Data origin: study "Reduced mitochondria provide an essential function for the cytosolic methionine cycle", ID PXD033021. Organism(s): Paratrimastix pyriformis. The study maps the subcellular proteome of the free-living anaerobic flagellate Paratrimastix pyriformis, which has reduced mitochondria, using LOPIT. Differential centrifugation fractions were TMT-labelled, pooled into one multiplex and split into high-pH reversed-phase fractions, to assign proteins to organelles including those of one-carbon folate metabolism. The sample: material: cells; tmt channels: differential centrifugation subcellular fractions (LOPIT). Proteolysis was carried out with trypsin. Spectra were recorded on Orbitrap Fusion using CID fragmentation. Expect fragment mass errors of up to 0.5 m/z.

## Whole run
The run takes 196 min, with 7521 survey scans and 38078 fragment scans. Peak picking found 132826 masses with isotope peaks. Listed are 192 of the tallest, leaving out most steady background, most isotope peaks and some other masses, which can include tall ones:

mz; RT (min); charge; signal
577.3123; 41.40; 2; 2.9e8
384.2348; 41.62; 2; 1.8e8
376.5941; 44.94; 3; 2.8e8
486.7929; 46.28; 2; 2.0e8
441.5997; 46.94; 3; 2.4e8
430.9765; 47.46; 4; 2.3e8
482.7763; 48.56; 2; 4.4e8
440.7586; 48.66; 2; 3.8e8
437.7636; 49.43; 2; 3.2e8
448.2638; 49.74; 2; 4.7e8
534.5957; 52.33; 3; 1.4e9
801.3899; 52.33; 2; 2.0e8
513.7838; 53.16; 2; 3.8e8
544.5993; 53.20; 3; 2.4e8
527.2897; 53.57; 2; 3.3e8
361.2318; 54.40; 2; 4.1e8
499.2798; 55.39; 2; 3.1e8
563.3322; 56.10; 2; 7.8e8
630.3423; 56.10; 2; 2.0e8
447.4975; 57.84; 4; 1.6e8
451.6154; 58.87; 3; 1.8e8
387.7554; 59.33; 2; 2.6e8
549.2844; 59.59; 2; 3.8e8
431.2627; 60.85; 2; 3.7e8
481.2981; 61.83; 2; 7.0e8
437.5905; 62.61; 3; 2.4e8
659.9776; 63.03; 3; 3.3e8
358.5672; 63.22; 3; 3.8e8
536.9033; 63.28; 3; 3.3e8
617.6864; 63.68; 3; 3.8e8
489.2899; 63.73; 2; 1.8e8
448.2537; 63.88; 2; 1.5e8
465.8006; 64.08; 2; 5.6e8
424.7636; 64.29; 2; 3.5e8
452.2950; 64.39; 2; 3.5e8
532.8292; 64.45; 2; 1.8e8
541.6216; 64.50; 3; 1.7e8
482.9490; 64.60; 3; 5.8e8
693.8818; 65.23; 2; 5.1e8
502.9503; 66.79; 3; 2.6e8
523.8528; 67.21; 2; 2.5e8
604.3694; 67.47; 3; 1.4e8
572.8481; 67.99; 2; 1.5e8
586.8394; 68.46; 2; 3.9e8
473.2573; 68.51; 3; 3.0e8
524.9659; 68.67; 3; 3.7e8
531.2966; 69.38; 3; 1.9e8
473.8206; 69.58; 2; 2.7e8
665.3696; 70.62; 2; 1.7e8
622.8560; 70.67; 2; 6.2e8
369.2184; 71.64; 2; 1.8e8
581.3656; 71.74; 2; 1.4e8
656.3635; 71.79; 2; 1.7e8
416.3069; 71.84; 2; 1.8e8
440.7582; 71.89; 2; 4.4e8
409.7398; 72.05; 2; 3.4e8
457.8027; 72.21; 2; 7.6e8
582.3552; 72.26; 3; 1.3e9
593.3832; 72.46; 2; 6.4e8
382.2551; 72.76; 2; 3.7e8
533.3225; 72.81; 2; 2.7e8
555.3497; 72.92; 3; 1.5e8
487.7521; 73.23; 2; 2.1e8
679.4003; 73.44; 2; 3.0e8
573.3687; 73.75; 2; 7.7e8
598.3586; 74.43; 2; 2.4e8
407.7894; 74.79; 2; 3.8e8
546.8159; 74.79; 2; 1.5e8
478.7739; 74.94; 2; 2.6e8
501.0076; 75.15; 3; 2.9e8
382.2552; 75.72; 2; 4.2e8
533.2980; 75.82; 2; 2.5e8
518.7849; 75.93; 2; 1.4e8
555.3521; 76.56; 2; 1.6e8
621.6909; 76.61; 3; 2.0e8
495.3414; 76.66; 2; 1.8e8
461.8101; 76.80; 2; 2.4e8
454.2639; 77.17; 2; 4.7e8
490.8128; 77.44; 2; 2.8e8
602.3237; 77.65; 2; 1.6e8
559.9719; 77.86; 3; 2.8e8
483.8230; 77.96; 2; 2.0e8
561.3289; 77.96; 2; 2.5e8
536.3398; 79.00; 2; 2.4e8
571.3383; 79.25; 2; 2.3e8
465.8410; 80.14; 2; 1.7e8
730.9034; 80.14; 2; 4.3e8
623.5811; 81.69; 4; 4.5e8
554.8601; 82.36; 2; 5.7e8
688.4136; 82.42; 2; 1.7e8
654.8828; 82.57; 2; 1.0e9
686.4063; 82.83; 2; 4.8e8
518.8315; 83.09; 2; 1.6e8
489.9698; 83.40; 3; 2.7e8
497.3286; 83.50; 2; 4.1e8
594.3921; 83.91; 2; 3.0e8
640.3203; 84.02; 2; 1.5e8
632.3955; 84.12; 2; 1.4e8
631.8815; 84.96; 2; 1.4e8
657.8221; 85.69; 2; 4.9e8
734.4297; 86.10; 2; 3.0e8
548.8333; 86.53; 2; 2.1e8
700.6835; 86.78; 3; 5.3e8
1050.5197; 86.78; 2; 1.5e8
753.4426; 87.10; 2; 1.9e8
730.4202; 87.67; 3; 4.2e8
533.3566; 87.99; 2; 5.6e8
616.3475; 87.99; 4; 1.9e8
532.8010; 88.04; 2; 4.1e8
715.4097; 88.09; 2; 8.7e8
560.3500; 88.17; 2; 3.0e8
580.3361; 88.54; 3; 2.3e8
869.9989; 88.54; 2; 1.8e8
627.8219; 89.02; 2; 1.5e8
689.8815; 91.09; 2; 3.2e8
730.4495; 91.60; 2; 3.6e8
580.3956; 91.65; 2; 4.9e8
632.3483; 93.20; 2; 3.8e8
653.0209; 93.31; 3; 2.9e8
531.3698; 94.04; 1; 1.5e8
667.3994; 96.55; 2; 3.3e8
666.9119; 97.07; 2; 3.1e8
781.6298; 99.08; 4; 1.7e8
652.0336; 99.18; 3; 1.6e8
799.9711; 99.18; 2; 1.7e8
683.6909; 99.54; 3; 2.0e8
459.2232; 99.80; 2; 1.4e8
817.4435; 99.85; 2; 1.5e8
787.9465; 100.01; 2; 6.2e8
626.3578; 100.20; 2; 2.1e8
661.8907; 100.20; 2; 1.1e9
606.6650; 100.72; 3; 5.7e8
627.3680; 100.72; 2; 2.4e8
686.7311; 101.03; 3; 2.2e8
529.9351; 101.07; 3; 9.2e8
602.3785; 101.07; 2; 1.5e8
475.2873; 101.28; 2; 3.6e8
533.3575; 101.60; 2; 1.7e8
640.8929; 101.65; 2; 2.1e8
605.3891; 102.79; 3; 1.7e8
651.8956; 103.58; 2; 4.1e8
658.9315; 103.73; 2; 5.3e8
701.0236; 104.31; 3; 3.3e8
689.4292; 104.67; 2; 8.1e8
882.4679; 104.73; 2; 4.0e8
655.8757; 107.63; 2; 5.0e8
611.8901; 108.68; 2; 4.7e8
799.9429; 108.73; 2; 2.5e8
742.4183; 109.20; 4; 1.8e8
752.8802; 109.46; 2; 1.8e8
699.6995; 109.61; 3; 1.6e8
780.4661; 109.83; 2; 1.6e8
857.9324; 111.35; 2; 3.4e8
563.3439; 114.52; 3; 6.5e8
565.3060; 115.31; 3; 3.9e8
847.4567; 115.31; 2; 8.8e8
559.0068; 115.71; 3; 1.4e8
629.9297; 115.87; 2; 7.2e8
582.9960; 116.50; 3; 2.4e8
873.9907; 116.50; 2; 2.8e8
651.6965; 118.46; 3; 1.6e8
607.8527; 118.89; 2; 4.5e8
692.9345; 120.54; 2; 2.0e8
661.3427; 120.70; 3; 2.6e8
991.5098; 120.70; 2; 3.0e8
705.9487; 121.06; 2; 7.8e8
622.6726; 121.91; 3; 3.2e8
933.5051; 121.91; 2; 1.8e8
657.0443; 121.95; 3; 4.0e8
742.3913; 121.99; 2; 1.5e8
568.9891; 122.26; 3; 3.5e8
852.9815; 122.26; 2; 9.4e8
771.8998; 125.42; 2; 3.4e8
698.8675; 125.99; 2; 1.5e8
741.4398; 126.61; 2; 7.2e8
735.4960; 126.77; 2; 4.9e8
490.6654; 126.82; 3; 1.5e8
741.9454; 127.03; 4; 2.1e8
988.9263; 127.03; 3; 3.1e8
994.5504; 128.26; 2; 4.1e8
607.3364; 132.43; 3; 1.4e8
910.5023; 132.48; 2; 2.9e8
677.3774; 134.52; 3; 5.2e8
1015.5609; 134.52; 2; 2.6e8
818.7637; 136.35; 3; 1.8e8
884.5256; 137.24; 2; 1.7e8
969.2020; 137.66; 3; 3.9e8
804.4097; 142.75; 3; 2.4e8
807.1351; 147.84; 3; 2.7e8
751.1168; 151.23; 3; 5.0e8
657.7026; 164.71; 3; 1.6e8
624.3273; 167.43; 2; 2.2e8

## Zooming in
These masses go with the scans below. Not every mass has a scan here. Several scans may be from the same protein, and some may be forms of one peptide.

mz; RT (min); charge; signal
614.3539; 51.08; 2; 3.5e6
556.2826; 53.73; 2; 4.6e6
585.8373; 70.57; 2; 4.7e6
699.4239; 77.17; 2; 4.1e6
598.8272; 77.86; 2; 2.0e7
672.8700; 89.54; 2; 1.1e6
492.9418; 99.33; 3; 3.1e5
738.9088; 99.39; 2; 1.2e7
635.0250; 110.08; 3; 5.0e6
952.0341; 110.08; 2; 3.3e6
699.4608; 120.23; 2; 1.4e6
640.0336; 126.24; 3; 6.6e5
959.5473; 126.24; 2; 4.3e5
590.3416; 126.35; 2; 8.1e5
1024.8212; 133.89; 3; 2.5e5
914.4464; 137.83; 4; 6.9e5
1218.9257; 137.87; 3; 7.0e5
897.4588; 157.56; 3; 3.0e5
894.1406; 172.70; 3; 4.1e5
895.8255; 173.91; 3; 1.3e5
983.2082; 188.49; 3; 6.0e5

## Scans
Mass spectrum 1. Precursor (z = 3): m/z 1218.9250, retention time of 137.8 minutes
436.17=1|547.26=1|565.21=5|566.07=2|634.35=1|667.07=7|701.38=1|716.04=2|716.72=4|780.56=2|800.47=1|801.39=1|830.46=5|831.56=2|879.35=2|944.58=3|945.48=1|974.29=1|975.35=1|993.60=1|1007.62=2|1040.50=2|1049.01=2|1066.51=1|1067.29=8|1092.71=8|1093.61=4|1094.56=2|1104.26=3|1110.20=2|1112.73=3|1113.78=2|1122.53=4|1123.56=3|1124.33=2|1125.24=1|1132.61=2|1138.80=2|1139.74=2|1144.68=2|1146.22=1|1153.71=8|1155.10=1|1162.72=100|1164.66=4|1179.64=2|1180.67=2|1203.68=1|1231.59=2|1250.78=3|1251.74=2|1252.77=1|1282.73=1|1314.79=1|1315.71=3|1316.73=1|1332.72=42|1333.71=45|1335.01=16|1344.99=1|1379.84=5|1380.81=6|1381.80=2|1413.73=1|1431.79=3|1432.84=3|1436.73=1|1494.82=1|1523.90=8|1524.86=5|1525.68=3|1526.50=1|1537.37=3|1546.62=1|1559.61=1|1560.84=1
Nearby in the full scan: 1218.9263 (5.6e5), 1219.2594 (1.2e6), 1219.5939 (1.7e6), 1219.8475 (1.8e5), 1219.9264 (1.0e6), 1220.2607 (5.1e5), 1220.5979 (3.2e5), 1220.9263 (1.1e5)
Annotated peaks:
mz,ion
565.21,y4
1122.53,y9
1332.72,y11 +PI
667.07,y11++
1431.79,y12 +V
944.58,y16++
1138.80,y20++
830.46,b6
1092.71,b8 +YV
1179.64,b9 +S
1250.78,b10 +A
1379.84,b11 +E
1523.90,b13 +GS
1112.73,b19++
566.07,y4 iso1
831.56,b6 iso1
1093.61,b8 iso1
1123.56,y9 iso1
1251.74,b10 iso1
1432.84,y12 iso1
1524.86,b13 iso1
Top candidate: [TMT6plex]-YGPSPVYVSAEGSPFNDVQVPIDQNTVETC[Carbamidomethyl]R - very high, 99%
From: Glutamate--cysteine ligase (PAPYR_11496, A0ABQ8U3N8)

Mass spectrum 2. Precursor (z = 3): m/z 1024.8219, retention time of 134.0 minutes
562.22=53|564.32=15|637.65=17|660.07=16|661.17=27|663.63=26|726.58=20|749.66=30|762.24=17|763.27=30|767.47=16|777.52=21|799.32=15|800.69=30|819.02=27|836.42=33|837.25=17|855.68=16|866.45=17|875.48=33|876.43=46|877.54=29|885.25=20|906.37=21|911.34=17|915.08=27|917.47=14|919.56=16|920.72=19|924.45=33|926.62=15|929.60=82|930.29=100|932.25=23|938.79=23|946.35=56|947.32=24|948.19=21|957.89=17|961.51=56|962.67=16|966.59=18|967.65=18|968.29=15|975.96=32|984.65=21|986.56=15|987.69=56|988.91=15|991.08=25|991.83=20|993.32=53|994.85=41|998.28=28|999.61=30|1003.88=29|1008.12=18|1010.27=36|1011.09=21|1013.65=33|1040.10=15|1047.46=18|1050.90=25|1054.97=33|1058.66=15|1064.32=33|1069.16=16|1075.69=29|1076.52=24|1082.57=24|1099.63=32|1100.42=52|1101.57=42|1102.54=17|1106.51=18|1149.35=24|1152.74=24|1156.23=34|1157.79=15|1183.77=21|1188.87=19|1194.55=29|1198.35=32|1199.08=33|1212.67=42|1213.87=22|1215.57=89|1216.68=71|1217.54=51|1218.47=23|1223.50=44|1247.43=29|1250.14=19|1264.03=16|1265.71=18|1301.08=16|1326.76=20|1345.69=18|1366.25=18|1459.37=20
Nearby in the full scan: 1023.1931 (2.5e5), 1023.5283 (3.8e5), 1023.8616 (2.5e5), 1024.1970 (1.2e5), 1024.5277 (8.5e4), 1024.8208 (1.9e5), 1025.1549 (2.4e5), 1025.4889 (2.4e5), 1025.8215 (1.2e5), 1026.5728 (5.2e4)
Annotated peaks:
mz,ion
562.22,y4
661.17,y5 +V
762.24,y6 +T
875.48,y7 +L
946.35,y8 +A
1075.69,y9 +E
1212.67,y10 +H
749.66,y13++ +GDL
929.60,y17++
836.42,b5
1100.42,b7 +TY
1215.57,b8 +N[Deamidated]
999.61,b16++
1064.32,b17++ +E
1099.63,b18++ +A
1156.23,b19++ +L
837.25,b5 iso1
947.32,y8 iso1
1076.52,y9 iso1
1101.57,b7 iso1
1213.87,y10 iso1
1216.68,b8 iso1
Top candidate: [TMT6plex]-LTTC[Carbamidomethyl]MTYN[Deamidated]GAMTGDLHEALTVVC[Carbamidomethyl]QR - high, 85%
From: AB-hydrolase YheT (PAPYR_4699, A0ABQ8UM90)

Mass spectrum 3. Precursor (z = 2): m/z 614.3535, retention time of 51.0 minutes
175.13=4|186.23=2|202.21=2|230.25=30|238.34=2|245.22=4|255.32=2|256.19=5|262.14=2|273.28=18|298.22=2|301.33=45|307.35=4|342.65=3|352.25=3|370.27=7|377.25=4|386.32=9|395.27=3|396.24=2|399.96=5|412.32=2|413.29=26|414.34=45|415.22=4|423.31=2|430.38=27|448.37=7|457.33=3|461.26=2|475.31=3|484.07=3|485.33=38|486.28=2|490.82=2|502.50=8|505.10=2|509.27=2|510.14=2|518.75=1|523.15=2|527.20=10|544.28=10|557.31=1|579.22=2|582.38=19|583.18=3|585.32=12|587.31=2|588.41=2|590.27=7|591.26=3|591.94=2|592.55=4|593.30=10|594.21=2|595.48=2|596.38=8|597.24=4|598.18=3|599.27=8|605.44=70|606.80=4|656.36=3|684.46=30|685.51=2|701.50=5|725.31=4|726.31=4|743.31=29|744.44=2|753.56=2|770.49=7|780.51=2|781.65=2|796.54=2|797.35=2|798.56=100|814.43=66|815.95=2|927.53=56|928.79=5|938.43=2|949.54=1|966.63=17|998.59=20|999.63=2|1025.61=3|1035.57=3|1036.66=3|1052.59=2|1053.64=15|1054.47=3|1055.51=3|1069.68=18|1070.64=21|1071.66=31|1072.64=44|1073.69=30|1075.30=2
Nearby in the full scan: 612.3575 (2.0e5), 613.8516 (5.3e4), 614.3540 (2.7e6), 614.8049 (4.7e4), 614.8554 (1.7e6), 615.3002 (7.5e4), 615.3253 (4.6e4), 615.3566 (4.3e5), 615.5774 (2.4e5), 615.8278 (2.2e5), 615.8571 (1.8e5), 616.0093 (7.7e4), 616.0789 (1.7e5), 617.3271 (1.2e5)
Annotated peaks:
mz,ion
175.13,y1 +R
262.14,y2 +S
430.38,y4 +PA
544.28,y5 +N
743.31,y7 +QA
814.43,y8 +A
927.53,y9 +L
301.33,b1 +[TMT6plex]-A
414.34,b2 +L
485.33,b3 +A
684.46,b5 +QA
798.56,b6 +N
966.63,b8 +PA
1053.64,b9 +S
245.22,y2-NH3
412.32,y4-H2O
413.29,y4-NH3
596.38,b4-NH3
1035.57,b9-H2O
1036.66,b9-NH3
273.28,a1
386.32,a2
457.33,a3
770.49,a6
1025.61,a9
605.44,p-H2O++
415.22,b2 iso1
486.28,b3 iso1
597.24,b4-NH3 iso1
685.51,b5 iso1
744.44,y7 iso1
1054.47,b9 iso1
Top candidate: [TMT6plex]-ALAQANPASR - very high, 99%
From: Glutamate--cysteine ligase (PAPYR_11496, A0ABQ8U3N8)

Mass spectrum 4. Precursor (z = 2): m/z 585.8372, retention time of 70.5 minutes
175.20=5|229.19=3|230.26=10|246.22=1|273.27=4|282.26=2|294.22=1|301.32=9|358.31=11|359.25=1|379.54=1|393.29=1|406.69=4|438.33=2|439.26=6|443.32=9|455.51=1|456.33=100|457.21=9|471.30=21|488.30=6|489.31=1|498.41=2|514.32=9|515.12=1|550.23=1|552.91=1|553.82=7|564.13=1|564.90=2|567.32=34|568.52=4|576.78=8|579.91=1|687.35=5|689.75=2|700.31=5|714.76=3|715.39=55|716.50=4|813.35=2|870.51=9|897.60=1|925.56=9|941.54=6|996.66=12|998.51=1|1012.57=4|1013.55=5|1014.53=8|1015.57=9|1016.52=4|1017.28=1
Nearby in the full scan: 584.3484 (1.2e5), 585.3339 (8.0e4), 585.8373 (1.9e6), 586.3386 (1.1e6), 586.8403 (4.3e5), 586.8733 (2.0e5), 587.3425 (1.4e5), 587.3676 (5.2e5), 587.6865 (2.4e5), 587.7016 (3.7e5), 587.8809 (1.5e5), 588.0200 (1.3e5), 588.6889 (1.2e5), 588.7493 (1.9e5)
Annotated peaks:
mz,ion
175.20,y1 +R
246.22,y2 +A
456.33,y4 +PL
700.31,y6 +DE
870.51,y8 +GI
301.32,b1 +[TMT6plex]-A
358.31,b2 +G
471.30,b3 +I
715.39,b5 +DE
925.56,b7 +PL
996.66,b8 +A
229.19,y2-NH3
439.26,y4-NH3
567.32,y5-H2O
273.27,a1
443.32,a3
687.35,a5
576.78,p-H2O++
457.21,y4 iso1
716.50,b5 iso1
Top candidate: [TMT6plex]-AGIDEPLAR - very high, 99%
From: Glutamate--cysteine ligase (PAPYR_11496, A0ABQ8U3N8)

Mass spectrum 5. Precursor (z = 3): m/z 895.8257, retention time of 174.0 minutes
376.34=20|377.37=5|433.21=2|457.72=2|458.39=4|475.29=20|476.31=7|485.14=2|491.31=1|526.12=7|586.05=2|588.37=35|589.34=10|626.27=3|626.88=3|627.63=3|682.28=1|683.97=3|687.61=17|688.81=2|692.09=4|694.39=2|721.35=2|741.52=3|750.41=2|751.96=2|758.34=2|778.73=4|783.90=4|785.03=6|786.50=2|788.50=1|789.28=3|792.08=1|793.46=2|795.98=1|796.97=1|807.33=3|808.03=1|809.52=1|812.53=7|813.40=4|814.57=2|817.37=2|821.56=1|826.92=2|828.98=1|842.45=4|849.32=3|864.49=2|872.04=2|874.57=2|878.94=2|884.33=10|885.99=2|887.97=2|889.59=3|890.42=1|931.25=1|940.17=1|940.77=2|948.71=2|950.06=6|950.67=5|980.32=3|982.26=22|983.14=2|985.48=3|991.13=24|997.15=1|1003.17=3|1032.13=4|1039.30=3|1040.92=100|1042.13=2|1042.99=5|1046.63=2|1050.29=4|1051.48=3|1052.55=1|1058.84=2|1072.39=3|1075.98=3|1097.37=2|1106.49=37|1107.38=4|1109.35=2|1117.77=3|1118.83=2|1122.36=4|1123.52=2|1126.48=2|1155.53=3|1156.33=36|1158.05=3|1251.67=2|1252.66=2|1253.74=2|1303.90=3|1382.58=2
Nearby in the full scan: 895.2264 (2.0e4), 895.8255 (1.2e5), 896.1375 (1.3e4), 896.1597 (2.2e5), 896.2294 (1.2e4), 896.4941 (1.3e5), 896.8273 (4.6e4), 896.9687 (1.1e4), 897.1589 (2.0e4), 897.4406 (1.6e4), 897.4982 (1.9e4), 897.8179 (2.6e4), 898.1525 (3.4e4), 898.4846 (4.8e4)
Annotated peaks:
mz,ion
376.34,y1 +K[TMT6plex]
475.29,y2 +V
588.37,y3 +L
687.61,y4 +V
1117.77,y8
1303.90,y9 +W
741.52,b5
812.53,b6 +A
1251.67,b11
692.09,b12++ +M
785.03,b13++ +W
842.45,b14++ +D
1106.49,b19++
991.13,b17-H2O++
1040.92,b18-H2O++
377.37,y1 iso1
476.31,y2 iso1
589.34,y3 iso1
813.40,b6 iso1
1118.83,y8 iso1
1252.66,b11 iso1
Top candidate: [TMT6plex]-DLPEGAPAAAEMWDLTTVLVK[TMT6plex] - very high, 99%
From: Uncharacterized protein (PAPYR_154, A0ABQ8UZY8)

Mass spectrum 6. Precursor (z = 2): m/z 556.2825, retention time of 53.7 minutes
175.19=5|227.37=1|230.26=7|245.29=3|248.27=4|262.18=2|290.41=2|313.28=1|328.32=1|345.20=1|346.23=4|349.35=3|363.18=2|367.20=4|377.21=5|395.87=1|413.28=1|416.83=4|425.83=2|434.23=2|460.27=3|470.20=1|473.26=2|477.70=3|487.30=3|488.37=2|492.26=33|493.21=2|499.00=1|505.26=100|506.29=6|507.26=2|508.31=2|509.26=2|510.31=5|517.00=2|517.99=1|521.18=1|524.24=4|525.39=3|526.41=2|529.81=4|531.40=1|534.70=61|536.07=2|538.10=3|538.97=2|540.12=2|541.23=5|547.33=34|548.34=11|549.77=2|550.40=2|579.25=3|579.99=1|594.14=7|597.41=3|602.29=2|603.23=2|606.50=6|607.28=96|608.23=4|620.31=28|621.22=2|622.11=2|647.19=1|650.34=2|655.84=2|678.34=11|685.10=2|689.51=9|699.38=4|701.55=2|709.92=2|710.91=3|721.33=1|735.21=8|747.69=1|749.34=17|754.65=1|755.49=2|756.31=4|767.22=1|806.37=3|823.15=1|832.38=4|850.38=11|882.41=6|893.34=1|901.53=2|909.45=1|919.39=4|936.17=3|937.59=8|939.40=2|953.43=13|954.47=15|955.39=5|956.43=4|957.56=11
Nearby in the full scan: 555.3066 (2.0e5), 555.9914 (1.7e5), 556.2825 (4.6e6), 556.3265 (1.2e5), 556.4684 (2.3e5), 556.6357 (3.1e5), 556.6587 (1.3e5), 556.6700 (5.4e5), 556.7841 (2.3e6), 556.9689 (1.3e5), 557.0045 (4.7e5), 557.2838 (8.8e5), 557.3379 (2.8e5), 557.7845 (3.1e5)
Annotated peaks:
mz,ion
175.19,y1 +R
434.23,y4 +ATS
505.26,y5 +A
620.31,y6 +D
377.21,b1 +[TMT6plex]-F
492.26,b2 +D
607.28,b3 +D
678.34,b4 +A
749.34,b5 +A
850.38,b6 +T
346.23,y3-NH3
487.30,y5-H2O
602.29,y6-H2O
832.38,b6-H2O
919.39,b7-H2O
579.25,a3
650.34,a4
547.33,p-H2O++
493.21,b2 iso1
506.29,y5 iso1
608.23,b3 iso1
621.22,y6 iso1
Top candidate: [TMT6plex]-FDDAATSR - very high, 99%
From: AB-hydrolase YheT (PAPYR_4699, A0ABQ8UM90)

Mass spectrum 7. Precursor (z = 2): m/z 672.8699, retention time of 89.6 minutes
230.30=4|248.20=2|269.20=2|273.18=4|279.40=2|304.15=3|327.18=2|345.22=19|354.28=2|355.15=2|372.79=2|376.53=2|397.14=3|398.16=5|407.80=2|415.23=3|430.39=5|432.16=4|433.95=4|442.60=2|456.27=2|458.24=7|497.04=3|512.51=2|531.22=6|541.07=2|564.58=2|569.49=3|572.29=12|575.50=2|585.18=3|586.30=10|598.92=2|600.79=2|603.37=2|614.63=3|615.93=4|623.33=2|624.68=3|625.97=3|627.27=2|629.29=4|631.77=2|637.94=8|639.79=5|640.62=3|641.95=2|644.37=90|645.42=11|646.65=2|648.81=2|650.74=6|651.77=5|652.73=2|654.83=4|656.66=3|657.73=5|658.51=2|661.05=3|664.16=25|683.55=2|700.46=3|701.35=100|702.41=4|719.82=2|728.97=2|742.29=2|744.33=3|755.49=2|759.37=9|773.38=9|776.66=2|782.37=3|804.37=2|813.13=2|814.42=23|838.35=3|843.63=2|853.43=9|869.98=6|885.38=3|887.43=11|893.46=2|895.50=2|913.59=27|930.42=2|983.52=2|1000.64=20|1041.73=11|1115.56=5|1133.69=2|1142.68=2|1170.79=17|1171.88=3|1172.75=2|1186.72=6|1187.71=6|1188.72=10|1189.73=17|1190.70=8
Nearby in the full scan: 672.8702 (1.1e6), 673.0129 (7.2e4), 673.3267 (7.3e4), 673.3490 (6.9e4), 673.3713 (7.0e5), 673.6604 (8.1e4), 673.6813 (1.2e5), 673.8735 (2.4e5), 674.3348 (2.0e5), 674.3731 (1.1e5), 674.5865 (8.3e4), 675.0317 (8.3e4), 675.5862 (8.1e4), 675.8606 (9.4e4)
Annotated peaks:
mz,ion
304.15,y2 +ER
432.16,y3 +Q
531.22,y4 +V
644.37,y5 +I
759.37,y6 +D
887.43,y7 +Q
1000.64,y8 +I
345.22,b1 +[TMT6plex]-D
458.24,b2 +I
586.30,b3 +Q
701.35,b4 +D
814.42,b5 +I
913.59,b6 +V
1041.73,b7 +Q
1170.79,b8 +E
415.23,y3-NH3
895.50,b6-H2O
664.16,p-H2O++
645.42,y5 iso1
702.41,b4 iso1
1171.88,b8 iso1
Top candidate: [TMT6plex]-DIQDIVQER - very high, 99%
From: Protein transport protein SEC23 (PAPYR_9636, A0ABQ8UF08)

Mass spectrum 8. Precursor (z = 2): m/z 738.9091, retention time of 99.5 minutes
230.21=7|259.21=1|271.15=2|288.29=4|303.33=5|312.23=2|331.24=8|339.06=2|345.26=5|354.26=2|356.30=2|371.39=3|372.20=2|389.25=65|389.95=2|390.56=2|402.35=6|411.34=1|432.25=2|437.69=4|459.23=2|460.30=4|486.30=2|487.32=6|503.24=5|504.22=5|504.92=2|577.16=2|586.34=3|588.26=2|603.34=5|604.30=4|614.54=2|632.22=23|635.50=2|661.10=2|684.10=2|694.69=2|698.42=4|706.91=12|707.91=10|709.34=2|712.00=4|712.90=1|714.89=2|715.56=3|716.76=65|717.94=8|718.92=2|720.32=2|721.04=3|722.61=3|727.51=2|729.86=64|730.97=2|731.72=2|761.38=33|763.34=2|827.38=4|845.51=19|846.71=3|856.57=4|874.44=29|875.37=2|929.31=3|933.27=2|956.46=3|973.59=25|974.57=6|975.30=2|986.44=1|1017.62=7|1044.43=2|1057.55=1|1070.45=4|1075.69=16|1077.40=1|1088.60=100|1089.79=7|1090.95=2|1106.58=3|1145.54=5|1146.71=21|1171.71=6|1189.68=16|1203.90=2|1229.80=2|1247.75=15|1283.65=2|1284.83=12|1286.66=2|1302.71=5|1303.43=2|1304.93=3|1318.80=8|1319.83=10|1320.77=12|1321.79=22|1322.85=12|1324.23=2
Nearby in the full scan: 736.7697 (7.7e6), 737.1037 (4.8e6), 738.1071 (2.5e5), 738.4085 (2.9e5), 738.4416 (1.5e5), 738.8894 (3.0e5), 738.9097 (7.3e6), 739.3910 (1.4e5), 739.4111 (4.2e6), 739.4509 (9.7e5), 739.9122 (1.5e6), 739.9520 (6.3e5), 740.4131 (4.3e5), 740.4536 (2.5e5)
Annotated peaks:
mz,ion
288.29,y2 +LR
389.25,y3 +T
504.22,y4 +D
603.34,y5 +V
845.51,y7 +EL
1075.69,y9 +TE
1146.71,y10 +A
331.24,b1 +[TMT6plex]-T
402.35,b2 +A
503.24,b3 +T
632.22,b4 +E
761.38,b5 +E
874.44,b6 +L
973.59,b7 +V
1088.60,b8 +D
1189.68,b9 +T
1302.71,b10 +L
271.15,y2-NH3
487.32,y4-NH3
586.34,y5-NH3
698.42,y6-H2O
856.57,b6-H2O
1171.71,b9-H2O
1284.83,b10-H2O
303.33,a1
729.86,p-H2O++
875.37,b6 iso1
1089.79,b8 iso1
Top candidate: [TMT6plex]-TATEELVDTLR - very high, 99%
From: Protein transport protein SEC23 (PAPYR_9636, A0ABQ8UF08)

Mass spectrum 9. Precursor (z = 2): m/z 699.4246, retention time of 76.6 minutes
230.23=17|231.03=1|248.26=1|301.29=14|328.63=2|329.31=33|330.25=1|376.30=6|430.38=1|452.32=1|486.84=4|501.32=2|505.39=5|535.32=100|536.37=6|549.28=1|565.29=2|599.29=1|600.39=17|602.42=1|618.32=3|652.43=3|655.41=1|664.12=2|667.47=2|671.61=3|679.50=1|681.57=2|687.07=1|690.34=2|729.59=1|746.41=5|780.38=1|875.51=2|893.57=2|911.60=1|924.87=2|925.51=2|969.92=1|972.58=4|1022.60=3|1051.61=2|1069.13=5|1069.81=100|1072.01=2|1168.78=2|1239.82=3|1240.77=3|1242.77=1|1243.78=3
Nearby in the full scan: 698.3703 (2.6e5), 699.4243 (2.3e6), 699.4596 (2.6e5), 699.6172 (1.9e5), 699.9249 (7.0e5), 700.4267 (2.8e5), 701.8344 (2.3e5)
Annotated peaks:
mz,ion
376.30,y1 +K[TMT6plex]
618.32,y3 +IE
746.41,y4 +Q
972.58,y6 +PE
486.84,y6++
1069.81,y7 +P
535.32,y7++
329.31,b1 +[TMT6plex]-V
652.43,b4 +PPE
893.57,b6 +QI
1022.60,b7 +E
600.39,y3-H2O
301.29,a1
690.34,p-H2O++
Top candidate: [TMT6plex]-VPPEQIEK[TMT6plex] - very high, 99%
From: AB-hydrolase YheT (PAPYR_4699, A0ABQ8UM90)

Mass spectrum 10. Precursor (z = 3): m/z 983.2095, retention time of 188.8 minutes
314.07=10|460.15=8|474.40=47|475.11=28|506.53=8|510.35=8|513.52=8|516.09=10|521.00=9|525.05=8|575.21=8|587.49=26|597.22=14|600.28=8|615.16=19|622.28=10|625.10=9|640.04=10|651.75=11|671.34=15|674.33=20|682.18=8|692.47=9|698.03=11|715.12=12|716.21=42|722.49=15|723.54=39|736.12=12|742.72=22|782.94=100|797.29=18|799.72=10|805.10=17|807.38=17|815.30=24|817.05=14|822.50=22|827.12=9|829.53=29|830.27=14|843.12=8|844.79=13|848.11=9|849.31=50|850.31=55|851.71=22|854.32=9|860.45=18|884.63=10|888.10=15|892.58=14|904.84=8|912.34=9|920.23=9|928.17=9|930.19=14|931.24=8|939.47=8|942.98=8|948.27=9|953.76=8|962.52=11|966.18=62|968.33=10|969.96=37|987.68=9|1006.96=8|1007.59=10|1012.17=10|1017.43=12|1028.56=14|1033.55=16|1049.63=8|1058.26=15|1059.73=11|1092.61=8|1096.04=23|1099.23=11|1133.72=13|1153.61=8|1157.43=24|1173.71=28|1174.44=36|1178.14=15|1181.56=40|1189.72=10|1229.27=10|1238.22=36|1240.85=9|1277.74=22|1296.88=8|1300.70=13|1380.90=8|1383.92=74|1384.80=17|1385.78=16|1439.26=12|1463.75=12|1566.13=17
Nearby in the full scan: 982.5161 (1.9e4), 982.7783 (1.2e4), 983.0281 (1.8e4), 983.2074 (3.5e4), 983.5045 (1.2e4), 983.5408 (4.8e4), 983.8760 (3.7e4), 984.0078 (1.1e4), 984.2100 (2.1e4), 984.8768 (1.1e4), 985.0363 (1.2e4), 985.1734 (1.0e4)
Annotated peaks:
mz,ion
474.40,y4
587.49,y5 +L
892.58,y8 +SAF
1173.71,y11 +PAL
1383.92,y13 +PI
692.47,y13++
1033.55,b7
1277.74,b9 +PF
1463.75,b11 +SV
782.94,b12++ +T
888.10,b14++ +PI
1028.56,b17++ +PAL
1181.56,b20++ +SAF
987.68,y9-H2O
1384.80,y13 iso1
Top candidate: [TMT6plex]-EETFIPSPFSVTPIPALSAFLPTTR - high, 90%
From: AB-hydrolase YheT (PAPYR_4699, A0ABQ8UM90)

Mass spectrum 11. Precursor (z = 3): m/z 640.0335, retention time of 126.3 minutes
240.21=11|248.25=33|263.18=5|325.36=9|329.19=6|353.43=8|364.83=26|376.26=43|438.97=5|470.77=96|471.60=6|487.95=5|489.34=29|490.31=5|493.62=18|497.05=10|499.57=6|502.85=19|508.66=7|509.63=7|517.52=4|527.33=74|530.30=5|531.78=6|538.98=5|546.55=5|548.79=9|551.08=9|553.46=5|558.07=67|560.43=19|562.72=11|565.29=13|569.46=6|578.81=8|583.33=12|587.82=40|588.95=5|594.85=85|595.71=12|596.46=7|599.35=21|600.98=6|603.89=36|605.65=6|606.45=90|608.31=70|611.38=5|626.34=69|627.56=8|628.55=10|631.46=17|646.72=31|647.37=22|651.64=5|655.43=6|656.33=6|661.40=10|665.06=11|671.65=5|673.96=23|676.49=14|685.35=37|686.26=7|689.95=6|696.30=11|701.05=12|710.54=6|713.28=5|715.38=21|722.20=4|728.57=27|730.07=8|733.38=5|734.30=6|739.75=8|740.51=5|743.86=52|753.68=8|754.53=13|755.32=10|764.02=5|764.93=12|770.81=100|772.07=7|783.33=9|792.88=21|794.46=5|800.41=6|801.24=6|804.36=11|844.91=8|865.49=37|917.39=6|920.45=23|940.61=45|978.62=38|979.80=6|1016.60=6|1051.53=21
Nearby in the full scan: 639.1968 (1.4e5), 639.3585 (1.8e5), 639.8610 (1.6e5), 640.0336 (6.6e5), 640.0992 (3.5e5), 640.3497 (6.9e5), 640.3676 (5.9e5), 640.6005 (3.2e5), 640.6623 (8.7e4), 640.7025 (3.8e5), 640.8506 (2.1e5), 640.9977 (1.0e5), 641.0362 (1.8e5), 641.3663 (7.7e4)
Annotated peaks:
mz,ion
376.26,y1 +K[TMT6plex]
489.34,y2 +I
560.43,y3 +A
631.46,y4 +A
728.57,y5 +P
364.83,y5++
940.61,y7 +PD
646.72,y11++
626.34,b6
794.46,b8 +PA
865.49,b9 +A
978.62,b10 +L
715.38,b15++
772.07,b16++ +I
710.54,y5-H2O
608.31,b6-H2O
527.33,b5 or y8++
490.31,y2 iso1
979.80,b10 iso1
Top candidate: NDPISVPAALPDPAAIK[TMT6plex] - very high, 99%
From: AB-hydrolase YheT (PAPYR_4699, A0ABQ8UM90)

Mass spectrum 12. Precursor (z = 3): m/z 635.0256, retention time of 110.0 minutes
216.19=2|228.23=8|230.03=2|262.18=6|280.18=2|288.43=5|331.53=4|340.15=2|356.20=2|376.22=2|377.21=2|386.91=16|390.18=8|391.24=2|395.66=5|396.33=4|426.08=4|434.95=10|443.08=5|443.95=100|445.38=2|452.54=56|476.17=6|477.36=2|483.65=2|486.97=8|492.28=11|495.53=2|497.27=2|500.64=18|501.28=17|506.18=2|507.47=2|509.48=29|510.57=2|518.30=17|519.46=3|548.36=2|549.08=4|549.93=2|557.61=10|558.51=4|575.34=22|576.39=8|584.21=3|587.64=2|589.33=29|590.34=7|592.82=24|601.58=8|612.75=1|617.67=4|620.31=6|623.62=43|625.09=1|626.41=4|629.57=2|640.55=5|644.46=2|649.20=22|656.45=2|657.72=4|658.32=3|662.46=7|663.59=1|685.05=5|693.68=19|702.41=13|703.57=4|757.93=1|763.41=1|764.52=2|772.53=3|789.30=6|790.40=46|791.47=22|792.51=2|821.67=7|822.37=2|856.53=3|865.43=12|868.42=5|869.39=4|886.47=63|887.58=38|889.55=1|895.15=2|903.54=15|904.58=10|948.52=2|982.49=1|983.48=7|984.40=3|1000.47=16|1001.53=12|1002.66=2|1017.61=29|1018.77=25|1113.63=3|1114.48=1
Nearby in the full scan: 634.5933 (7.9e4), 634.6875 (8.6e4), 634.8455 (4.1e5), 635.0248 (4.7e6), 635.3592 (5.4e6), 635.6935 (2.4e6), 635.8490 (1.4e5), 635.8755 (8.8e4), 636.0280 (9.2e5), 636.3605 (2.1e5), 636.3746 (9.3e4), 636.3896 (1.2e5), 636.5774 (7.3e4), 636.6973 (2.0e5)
Annotated peaks:
mz,ion
262.18,y2 +SR
390.18,y3 +Q
518.30,y4 +Q
589.33,y5 +A
702.41,y6 +L
886.47,y8 +PS
443.95,y8++
1000.47,y9 +N
1113.63,y10 +L
575.34,b3 +[TMT6plex]-FVV
662.46,b4 +S
790.40,b5 +Q
903.54,b6 +L
452.54,b6++
1017.61,b7 +N
509.48,b7++
693.68,b11++
865.43,b14++ +QQS
868.42,y8-H2O
434.95,y8-H2O++
500.64,y9++ or b7-H2O++
557.61,y10++ or b8++
592.82,b9-H2O++ or b9-NH3++
391.24,y3 iso1
519.46,y4 iso1
576.39,b3 iso1
590.34,y5 iso1
663.59,b4 iso1
703.57,y6 iso1
791.47,b5 iso1
887.58,y8 iso1
904.58,b6 iso1
1001.53,y9 iso1
1114.48,y10 iso1
Top candidate: [TMT6plex]-FVVSQLNPSLAQQSR - very high, 99%
From: Protein transport protein SEC23 (PAPYR_9636, A0ABQ8UF08)

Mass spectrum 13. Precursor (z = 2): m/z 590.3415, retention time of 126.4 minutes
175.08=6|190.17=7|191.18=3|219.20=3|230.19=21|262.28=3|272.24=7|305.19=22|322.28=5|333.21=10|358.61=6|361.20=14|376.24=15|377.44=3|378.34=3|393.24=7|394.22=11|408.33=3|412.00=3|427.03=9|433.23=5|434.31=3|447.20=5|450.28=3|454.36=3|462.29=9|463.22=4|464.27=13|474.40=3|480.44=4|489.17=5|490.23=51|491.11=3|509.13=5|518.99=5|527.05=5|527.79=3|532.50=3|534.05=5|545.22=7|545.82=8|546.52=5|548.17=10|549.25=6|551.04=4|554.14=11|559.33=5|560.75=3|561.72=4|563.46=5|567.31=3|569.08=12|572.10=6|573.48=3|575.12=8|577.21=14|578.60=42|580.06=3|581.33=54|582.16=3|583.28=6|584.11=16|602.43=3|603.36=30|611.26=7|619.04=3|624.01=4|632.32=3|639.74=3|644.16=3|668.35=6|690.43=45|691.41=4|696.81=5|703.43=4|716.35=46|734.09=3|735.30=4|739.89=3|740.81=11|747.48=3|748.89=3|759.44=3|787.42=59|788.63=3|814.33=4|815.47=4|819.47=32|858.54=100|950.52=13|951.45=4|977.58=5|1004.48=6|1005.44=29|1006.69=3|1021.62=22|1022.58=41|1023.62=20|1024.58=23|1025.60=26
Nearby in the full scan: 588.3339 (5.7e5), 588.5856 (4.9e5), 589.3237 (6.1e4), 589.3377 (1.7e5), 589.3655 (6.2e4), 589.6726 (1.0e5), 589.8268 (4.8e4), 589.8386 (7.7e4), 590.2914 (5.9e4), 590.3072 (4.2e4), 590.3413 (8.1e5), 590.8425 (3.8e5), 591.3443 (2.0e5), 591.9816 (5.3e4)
Annotated peaks:
mz,ion
175.08,y1 +R
322.28,y2 +F
393.24,y3 +A
464.27,y4 +A
577.21,y5 +L
690.43,y6 +L
819.47,y7 +E
361.20,b1 +[TMT6plex]-M
490.23,b2 +E
603.36,b3 +L
716.35,b4 +L
787.42,b5 +A
858.54,b6 +A
1005.44,b7 +F
305.19,y2-NH3
376.24,y3-NH3
447.20,y4-NH3
333.21,a1
462.29,a2
977.58,a7
581.33,p-H2O++
377.44,y3-NH3 iso1
491.11,b2 iso1
691.41,y6 iso1
Top candidate: [TMT6plex]-MELLAAFR - very high, 99%
From: Uncharacterized protein (PAPYR_6262, A0ABQ8UFT9)

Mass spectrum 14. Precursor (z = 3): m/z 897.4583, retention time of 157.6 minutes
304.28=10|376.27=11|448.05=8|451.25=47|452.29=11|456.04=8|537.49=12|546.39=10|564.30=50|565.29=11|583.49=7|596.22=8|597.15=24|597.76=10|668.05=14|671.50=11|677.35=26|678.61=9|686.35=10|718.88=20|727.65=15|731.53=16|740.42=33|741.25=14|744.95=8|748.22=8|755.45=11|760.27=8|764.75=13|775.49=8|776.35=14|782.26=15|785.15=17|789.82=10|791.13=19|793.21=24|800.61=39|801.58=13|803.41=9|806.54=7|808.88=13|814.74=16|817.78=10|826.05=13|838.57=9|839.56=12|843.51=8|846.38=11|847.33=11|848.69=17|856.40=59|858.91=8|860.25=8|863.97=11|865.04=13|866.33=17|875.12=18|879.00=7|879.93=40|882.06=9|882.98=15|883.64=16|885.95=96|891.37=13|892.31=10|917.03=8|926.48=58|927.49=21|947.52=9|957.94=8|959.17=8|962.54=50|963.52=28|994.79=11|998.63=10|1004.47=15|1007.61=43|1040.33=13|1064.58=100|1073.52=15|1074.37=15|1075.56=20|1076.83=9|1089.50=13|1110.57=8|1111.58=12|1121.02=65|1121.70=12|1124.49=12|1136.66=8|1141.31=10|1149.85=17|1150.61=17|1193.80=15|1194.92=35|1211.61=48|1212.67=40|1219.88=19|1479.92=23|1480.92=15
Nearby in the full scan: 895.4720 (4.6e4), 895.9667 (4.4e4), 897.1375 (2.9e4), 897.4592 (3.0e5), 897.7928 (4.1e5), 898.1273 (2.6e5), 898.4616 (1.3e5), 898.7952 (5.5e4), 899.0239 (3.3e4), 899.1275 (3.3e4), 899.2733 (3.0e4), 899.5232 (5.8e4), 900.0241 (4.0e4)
Annotated peaks:
mz,ion
304.28,y2 +ER
451.25,y3 +F
564.30,y4 +L
677.35,y5 +I
776.35,y6 +V
962.54,y8 +AD
1075.56,y9 +L
1479.92,y13
740.42,y13++
791.13,y14++ +T
882.98,y16++ +PS
1149.85,y21++
1110.57,b8
1211.61,b9 +T
808.88,b13++
865.04,b14++ +L
957.94,b16++ +AD
1007.61,b17++ +V
1121.02,b19++ +IL
998.63,b17-H2O++
926.48,b6 or y17++
452.29,y3 iso1
565.29,y4 iso1
963.52,y8 iso1
1212.67,b9 iso1
1480.92,y13 iso1
Top candidate: [TMT6plex]-YM[Oxidation]LEGSPSTPYGSLADVILFER - very high, 99%
From: Glutamate--cysteine ligase (PAPYR_11496, A0ABQ8U3N8)

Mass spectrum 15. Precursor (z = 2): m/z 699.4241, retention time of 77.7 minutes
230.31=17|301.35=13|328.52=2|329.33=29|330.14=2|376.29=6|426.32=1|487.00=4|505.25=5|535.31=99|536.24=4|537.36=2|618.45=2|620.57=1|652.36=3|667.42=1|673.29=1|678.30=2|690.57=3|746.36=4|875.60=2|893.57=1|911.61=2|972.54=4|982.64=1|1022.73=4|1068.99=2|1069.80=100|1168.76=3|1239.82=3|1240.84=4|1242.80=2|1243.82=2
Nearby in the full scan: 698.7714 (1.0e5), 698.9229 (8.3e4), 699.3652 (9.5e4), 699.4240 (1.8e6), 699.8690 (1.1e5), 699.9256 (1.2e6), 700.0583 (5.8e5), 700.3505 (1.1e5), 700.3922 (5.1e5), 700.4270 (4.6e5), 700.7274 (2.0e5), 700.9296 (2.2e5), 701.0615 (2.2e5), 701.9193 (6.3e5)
The same precursor as scan 9. Shared peaks include that scan's b7, y1, y3, y4, y6, y6++, y7 and y7++.
Annotated peaks:
mz,ion
376.29,y1 +K[TMT6plex]
618.45,y3 +IE
746.36,y4 +Q
972.54,y6 +PE
487.00,y6++
1069.80,y7 +P
535.31,y7++
329.33,b1 +[TMT6plex]-V
426.32,b2 +P
652.36,b4 +PE
893.57,b6 +QI
1022.73,b7 +E
301.35,a1
690.57,p-H2O++
Top candidate: [TMT6plex]-VPPEQIEK[TMT6plex] - very high, 99%
From: AB-hydrolase YheT (PAPYR_4699, A0ABQ8UM90)

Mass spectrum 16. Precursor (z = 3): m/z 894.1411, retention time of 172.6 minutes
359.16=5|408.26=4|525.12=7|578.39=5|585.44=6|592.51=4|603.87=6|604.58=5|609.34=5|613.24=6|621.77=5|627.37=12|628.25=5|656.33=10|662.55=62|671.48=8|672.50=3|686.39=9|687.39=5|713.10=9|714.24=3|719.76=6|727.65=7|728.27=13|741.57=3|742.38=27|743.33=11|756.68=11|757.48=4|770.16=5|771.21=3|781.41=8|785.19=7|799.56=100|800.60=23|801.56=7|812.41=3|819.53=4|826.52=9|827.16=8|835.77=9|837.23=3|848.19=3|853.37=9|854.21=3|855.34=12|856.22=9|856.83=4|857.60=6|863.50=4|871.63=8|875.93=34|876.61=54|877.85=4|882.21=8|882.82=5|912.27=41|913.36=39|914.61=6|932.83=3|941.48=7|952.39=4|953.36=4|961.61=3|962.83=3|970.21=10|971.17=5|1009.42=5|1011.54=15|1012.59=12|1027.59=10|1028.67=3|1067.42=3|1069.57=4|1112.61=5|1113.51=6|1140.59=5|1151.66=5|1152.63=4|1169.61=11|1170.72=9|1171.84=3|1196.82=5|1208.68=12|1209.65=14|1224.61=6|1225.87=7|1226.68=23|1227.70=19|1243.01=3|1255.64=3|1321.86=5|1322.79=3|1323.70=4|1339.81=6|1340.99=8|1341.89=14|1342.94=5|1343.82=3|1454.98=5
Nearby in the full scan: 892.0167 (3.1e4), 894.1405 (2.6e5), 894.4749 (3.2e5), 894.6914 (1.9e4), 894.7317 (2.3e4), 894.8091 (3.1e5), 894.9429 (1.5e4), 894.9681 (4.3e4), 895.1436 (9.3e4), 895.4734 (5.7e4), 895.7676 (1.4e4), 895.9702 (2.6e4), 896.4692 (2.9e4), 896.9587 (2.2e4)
Annotated peaks:
mz,ion
627.37,y4
742.38,y5 +D
855.34,y6 +L
1011.54,y8 +VG
1112.61,y9 +T
1169.61,y10 +G
1226.68,y11 +G
1339.81,y12 +L
941.48,y18++
585.44,b3 +[TMT6plex]-ELI
686.39,b4 +T
799.56,b5 +I
1341.89,b11
671.48,b11++
1454.98,b12 +L
728.27,b12++
756.68,b13++ +G
970.21,b18++
1027.59,b19++ +D
609.34,y4-H2O
1209.65,y11-NH3
662.55,b11-H2O++
875.93,b16-H2O++
826.52,b15-H2O++ or y16-H2O++
835.77,b15++ or y16++
628.25,y4 iso1
743.33,y5 iso1
800.60,b5 iso1
1012.59,y8 iso1
1170.72,y10 iso1
1227.70,y11 iso1
1342.94,b11 iso1
Top candidate: [TMT6plex]-ELITIPDGSSVLGGTVGLDW[Trp->Kynurenin]FDR - high, 85%
From: AB-hydrolase YheT (PAPYR_4699, A0ABQ8UM90)

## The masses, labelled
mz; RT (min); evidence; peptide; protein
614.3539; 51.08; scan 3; [TMT6plex]-ALAQANPASR; Glutamate--cysteine ligase (A0ABQ8U3N8)
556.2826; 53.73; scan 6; [TMT6plex]-FDDAATSR; AB-hydrolase YheT (A0ABQ8UM90)
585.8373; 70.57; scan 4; [TMT6plex]-AGIDEPLAR; Glutamate--cysteine ligase (A0ABQ8U3N8)
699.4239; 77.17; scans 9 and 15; [TMT6plex]-VPPEQIEK[TMT6plex]; AB-hydrolase YheT (A0ABQ8UM90)
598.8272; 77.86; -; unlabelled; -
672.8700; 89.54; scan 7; [TMT6plex]-DIQDIVQER; Protein transport protein SEC23 (A0ABQ8UF08)
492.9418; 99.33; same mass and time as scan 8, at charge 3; [TMT6plex]-TATEELVDTLR; Protein transport protein SEC23 (A0ABQ8UF08)
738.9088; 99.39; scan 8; [TMT6plex]-TATEELVDTLR; Protein transport protein SEC23 (A0ABQ8UF08)
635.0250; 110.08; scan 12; [TMT6plex]-FVVSQLNPSLAQQSR; Protein transport protein SEC23 (A0ABQ8UF08)
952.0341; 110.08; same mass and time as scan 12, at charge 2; [TMT6plex]-FVVSQLNPSLAQQSR; Protein transport protein SEC23 (A0ABQ8UF08)
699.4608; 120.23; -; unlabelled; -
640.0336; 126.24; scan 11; NDPISVPAALPDPAAIK[TMT6plex]; AB-hydrolase YheT (A0ABQ8UM90)
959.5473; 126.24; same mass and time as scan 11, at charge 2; NDPISVPAALPDPAAIK[TMT6plex]; AB-hydrolase YheT (A0ABQ8UM90)
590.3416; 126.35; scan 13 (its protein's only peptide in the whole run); [TMT6plex]-MELLAAFR; Uncharacterized protein (A0ABQ8UFT9) (rests on one peptide)
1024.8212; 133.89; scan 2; [TMT6plex]-LTTC[Carbamidomethyl]MTYN[Deamidated]GAMTGDLHEALTVVC[Carbamidomethyl]QR; AB-hydrolase YheT (A0ABQ8UM90)
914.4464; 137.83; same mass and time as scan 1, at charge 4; [TMT6plex]-YGPSPVYVSAEGSPFNDVQVPIDQNTVETC[Carbamidomethyl]R; Glutamate--cysteine ligase (A0ABQ8U3N8)
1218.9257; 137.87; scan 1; [TMT6plex]-YGPSPVYVSAEGSPFNDVQVPIDQNTVETC[Carbamidomethyl]R; Glutamate--cysteine ligase (A0ABQ8U3N8)
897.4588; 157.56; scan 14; [TMT6plex]-YM[Oxidation]LEGSPSTPYGSLADVILFER; Glutamate--cysteine ligase (A0ABQ8U3N8)
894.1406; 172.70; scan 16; [TMT6plex]-ELITIPDGSSVLGGTVGLDW[Trp->Kynurenin]FDR; AB-hydrolase YheT (A0ABQ8UM90)
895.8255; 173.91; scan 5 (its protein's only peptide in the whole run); [TMT6plex]-DLPEGAPAAAEMWDLTTVLVK[TMT6plex]; Uncharacterized protein (A0ABQ8UZY8) (rests on one peptide)
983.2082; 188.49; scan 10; [TMT6plex]-EETFIPSPFSVTPIPALSAFLPTTR; AB-hydrolase YheT (A0ABQ8UM90)

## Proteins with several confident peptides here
- Scans 1, 3, 4 and 14: 4 peptides of Glutamate--cysteine ligase (PAPYR_11496, A0ABQ8U3N8). These scans cover residues 96-117, 185-194, 340-370 and 372-380 of its 614 residues.
- Scans 2, 6, 9, 10, 11, 15 and 16: 6 peptides of AB-hydrolase YheT (PAPYR_4699, A0ABQ8UM90). These scans cover residues 46-70, 84-106, 166-190, 282-289, 296-303 and 337-353 of its 391 residues.
- Scans 7, 8 and 12: 3 peptides of Protein transport protein SEC23 (PAPYR_9636, A0ABQ8UF08). These scans cover residues 466-476, 623-631 and 649-663 of its 697 residues.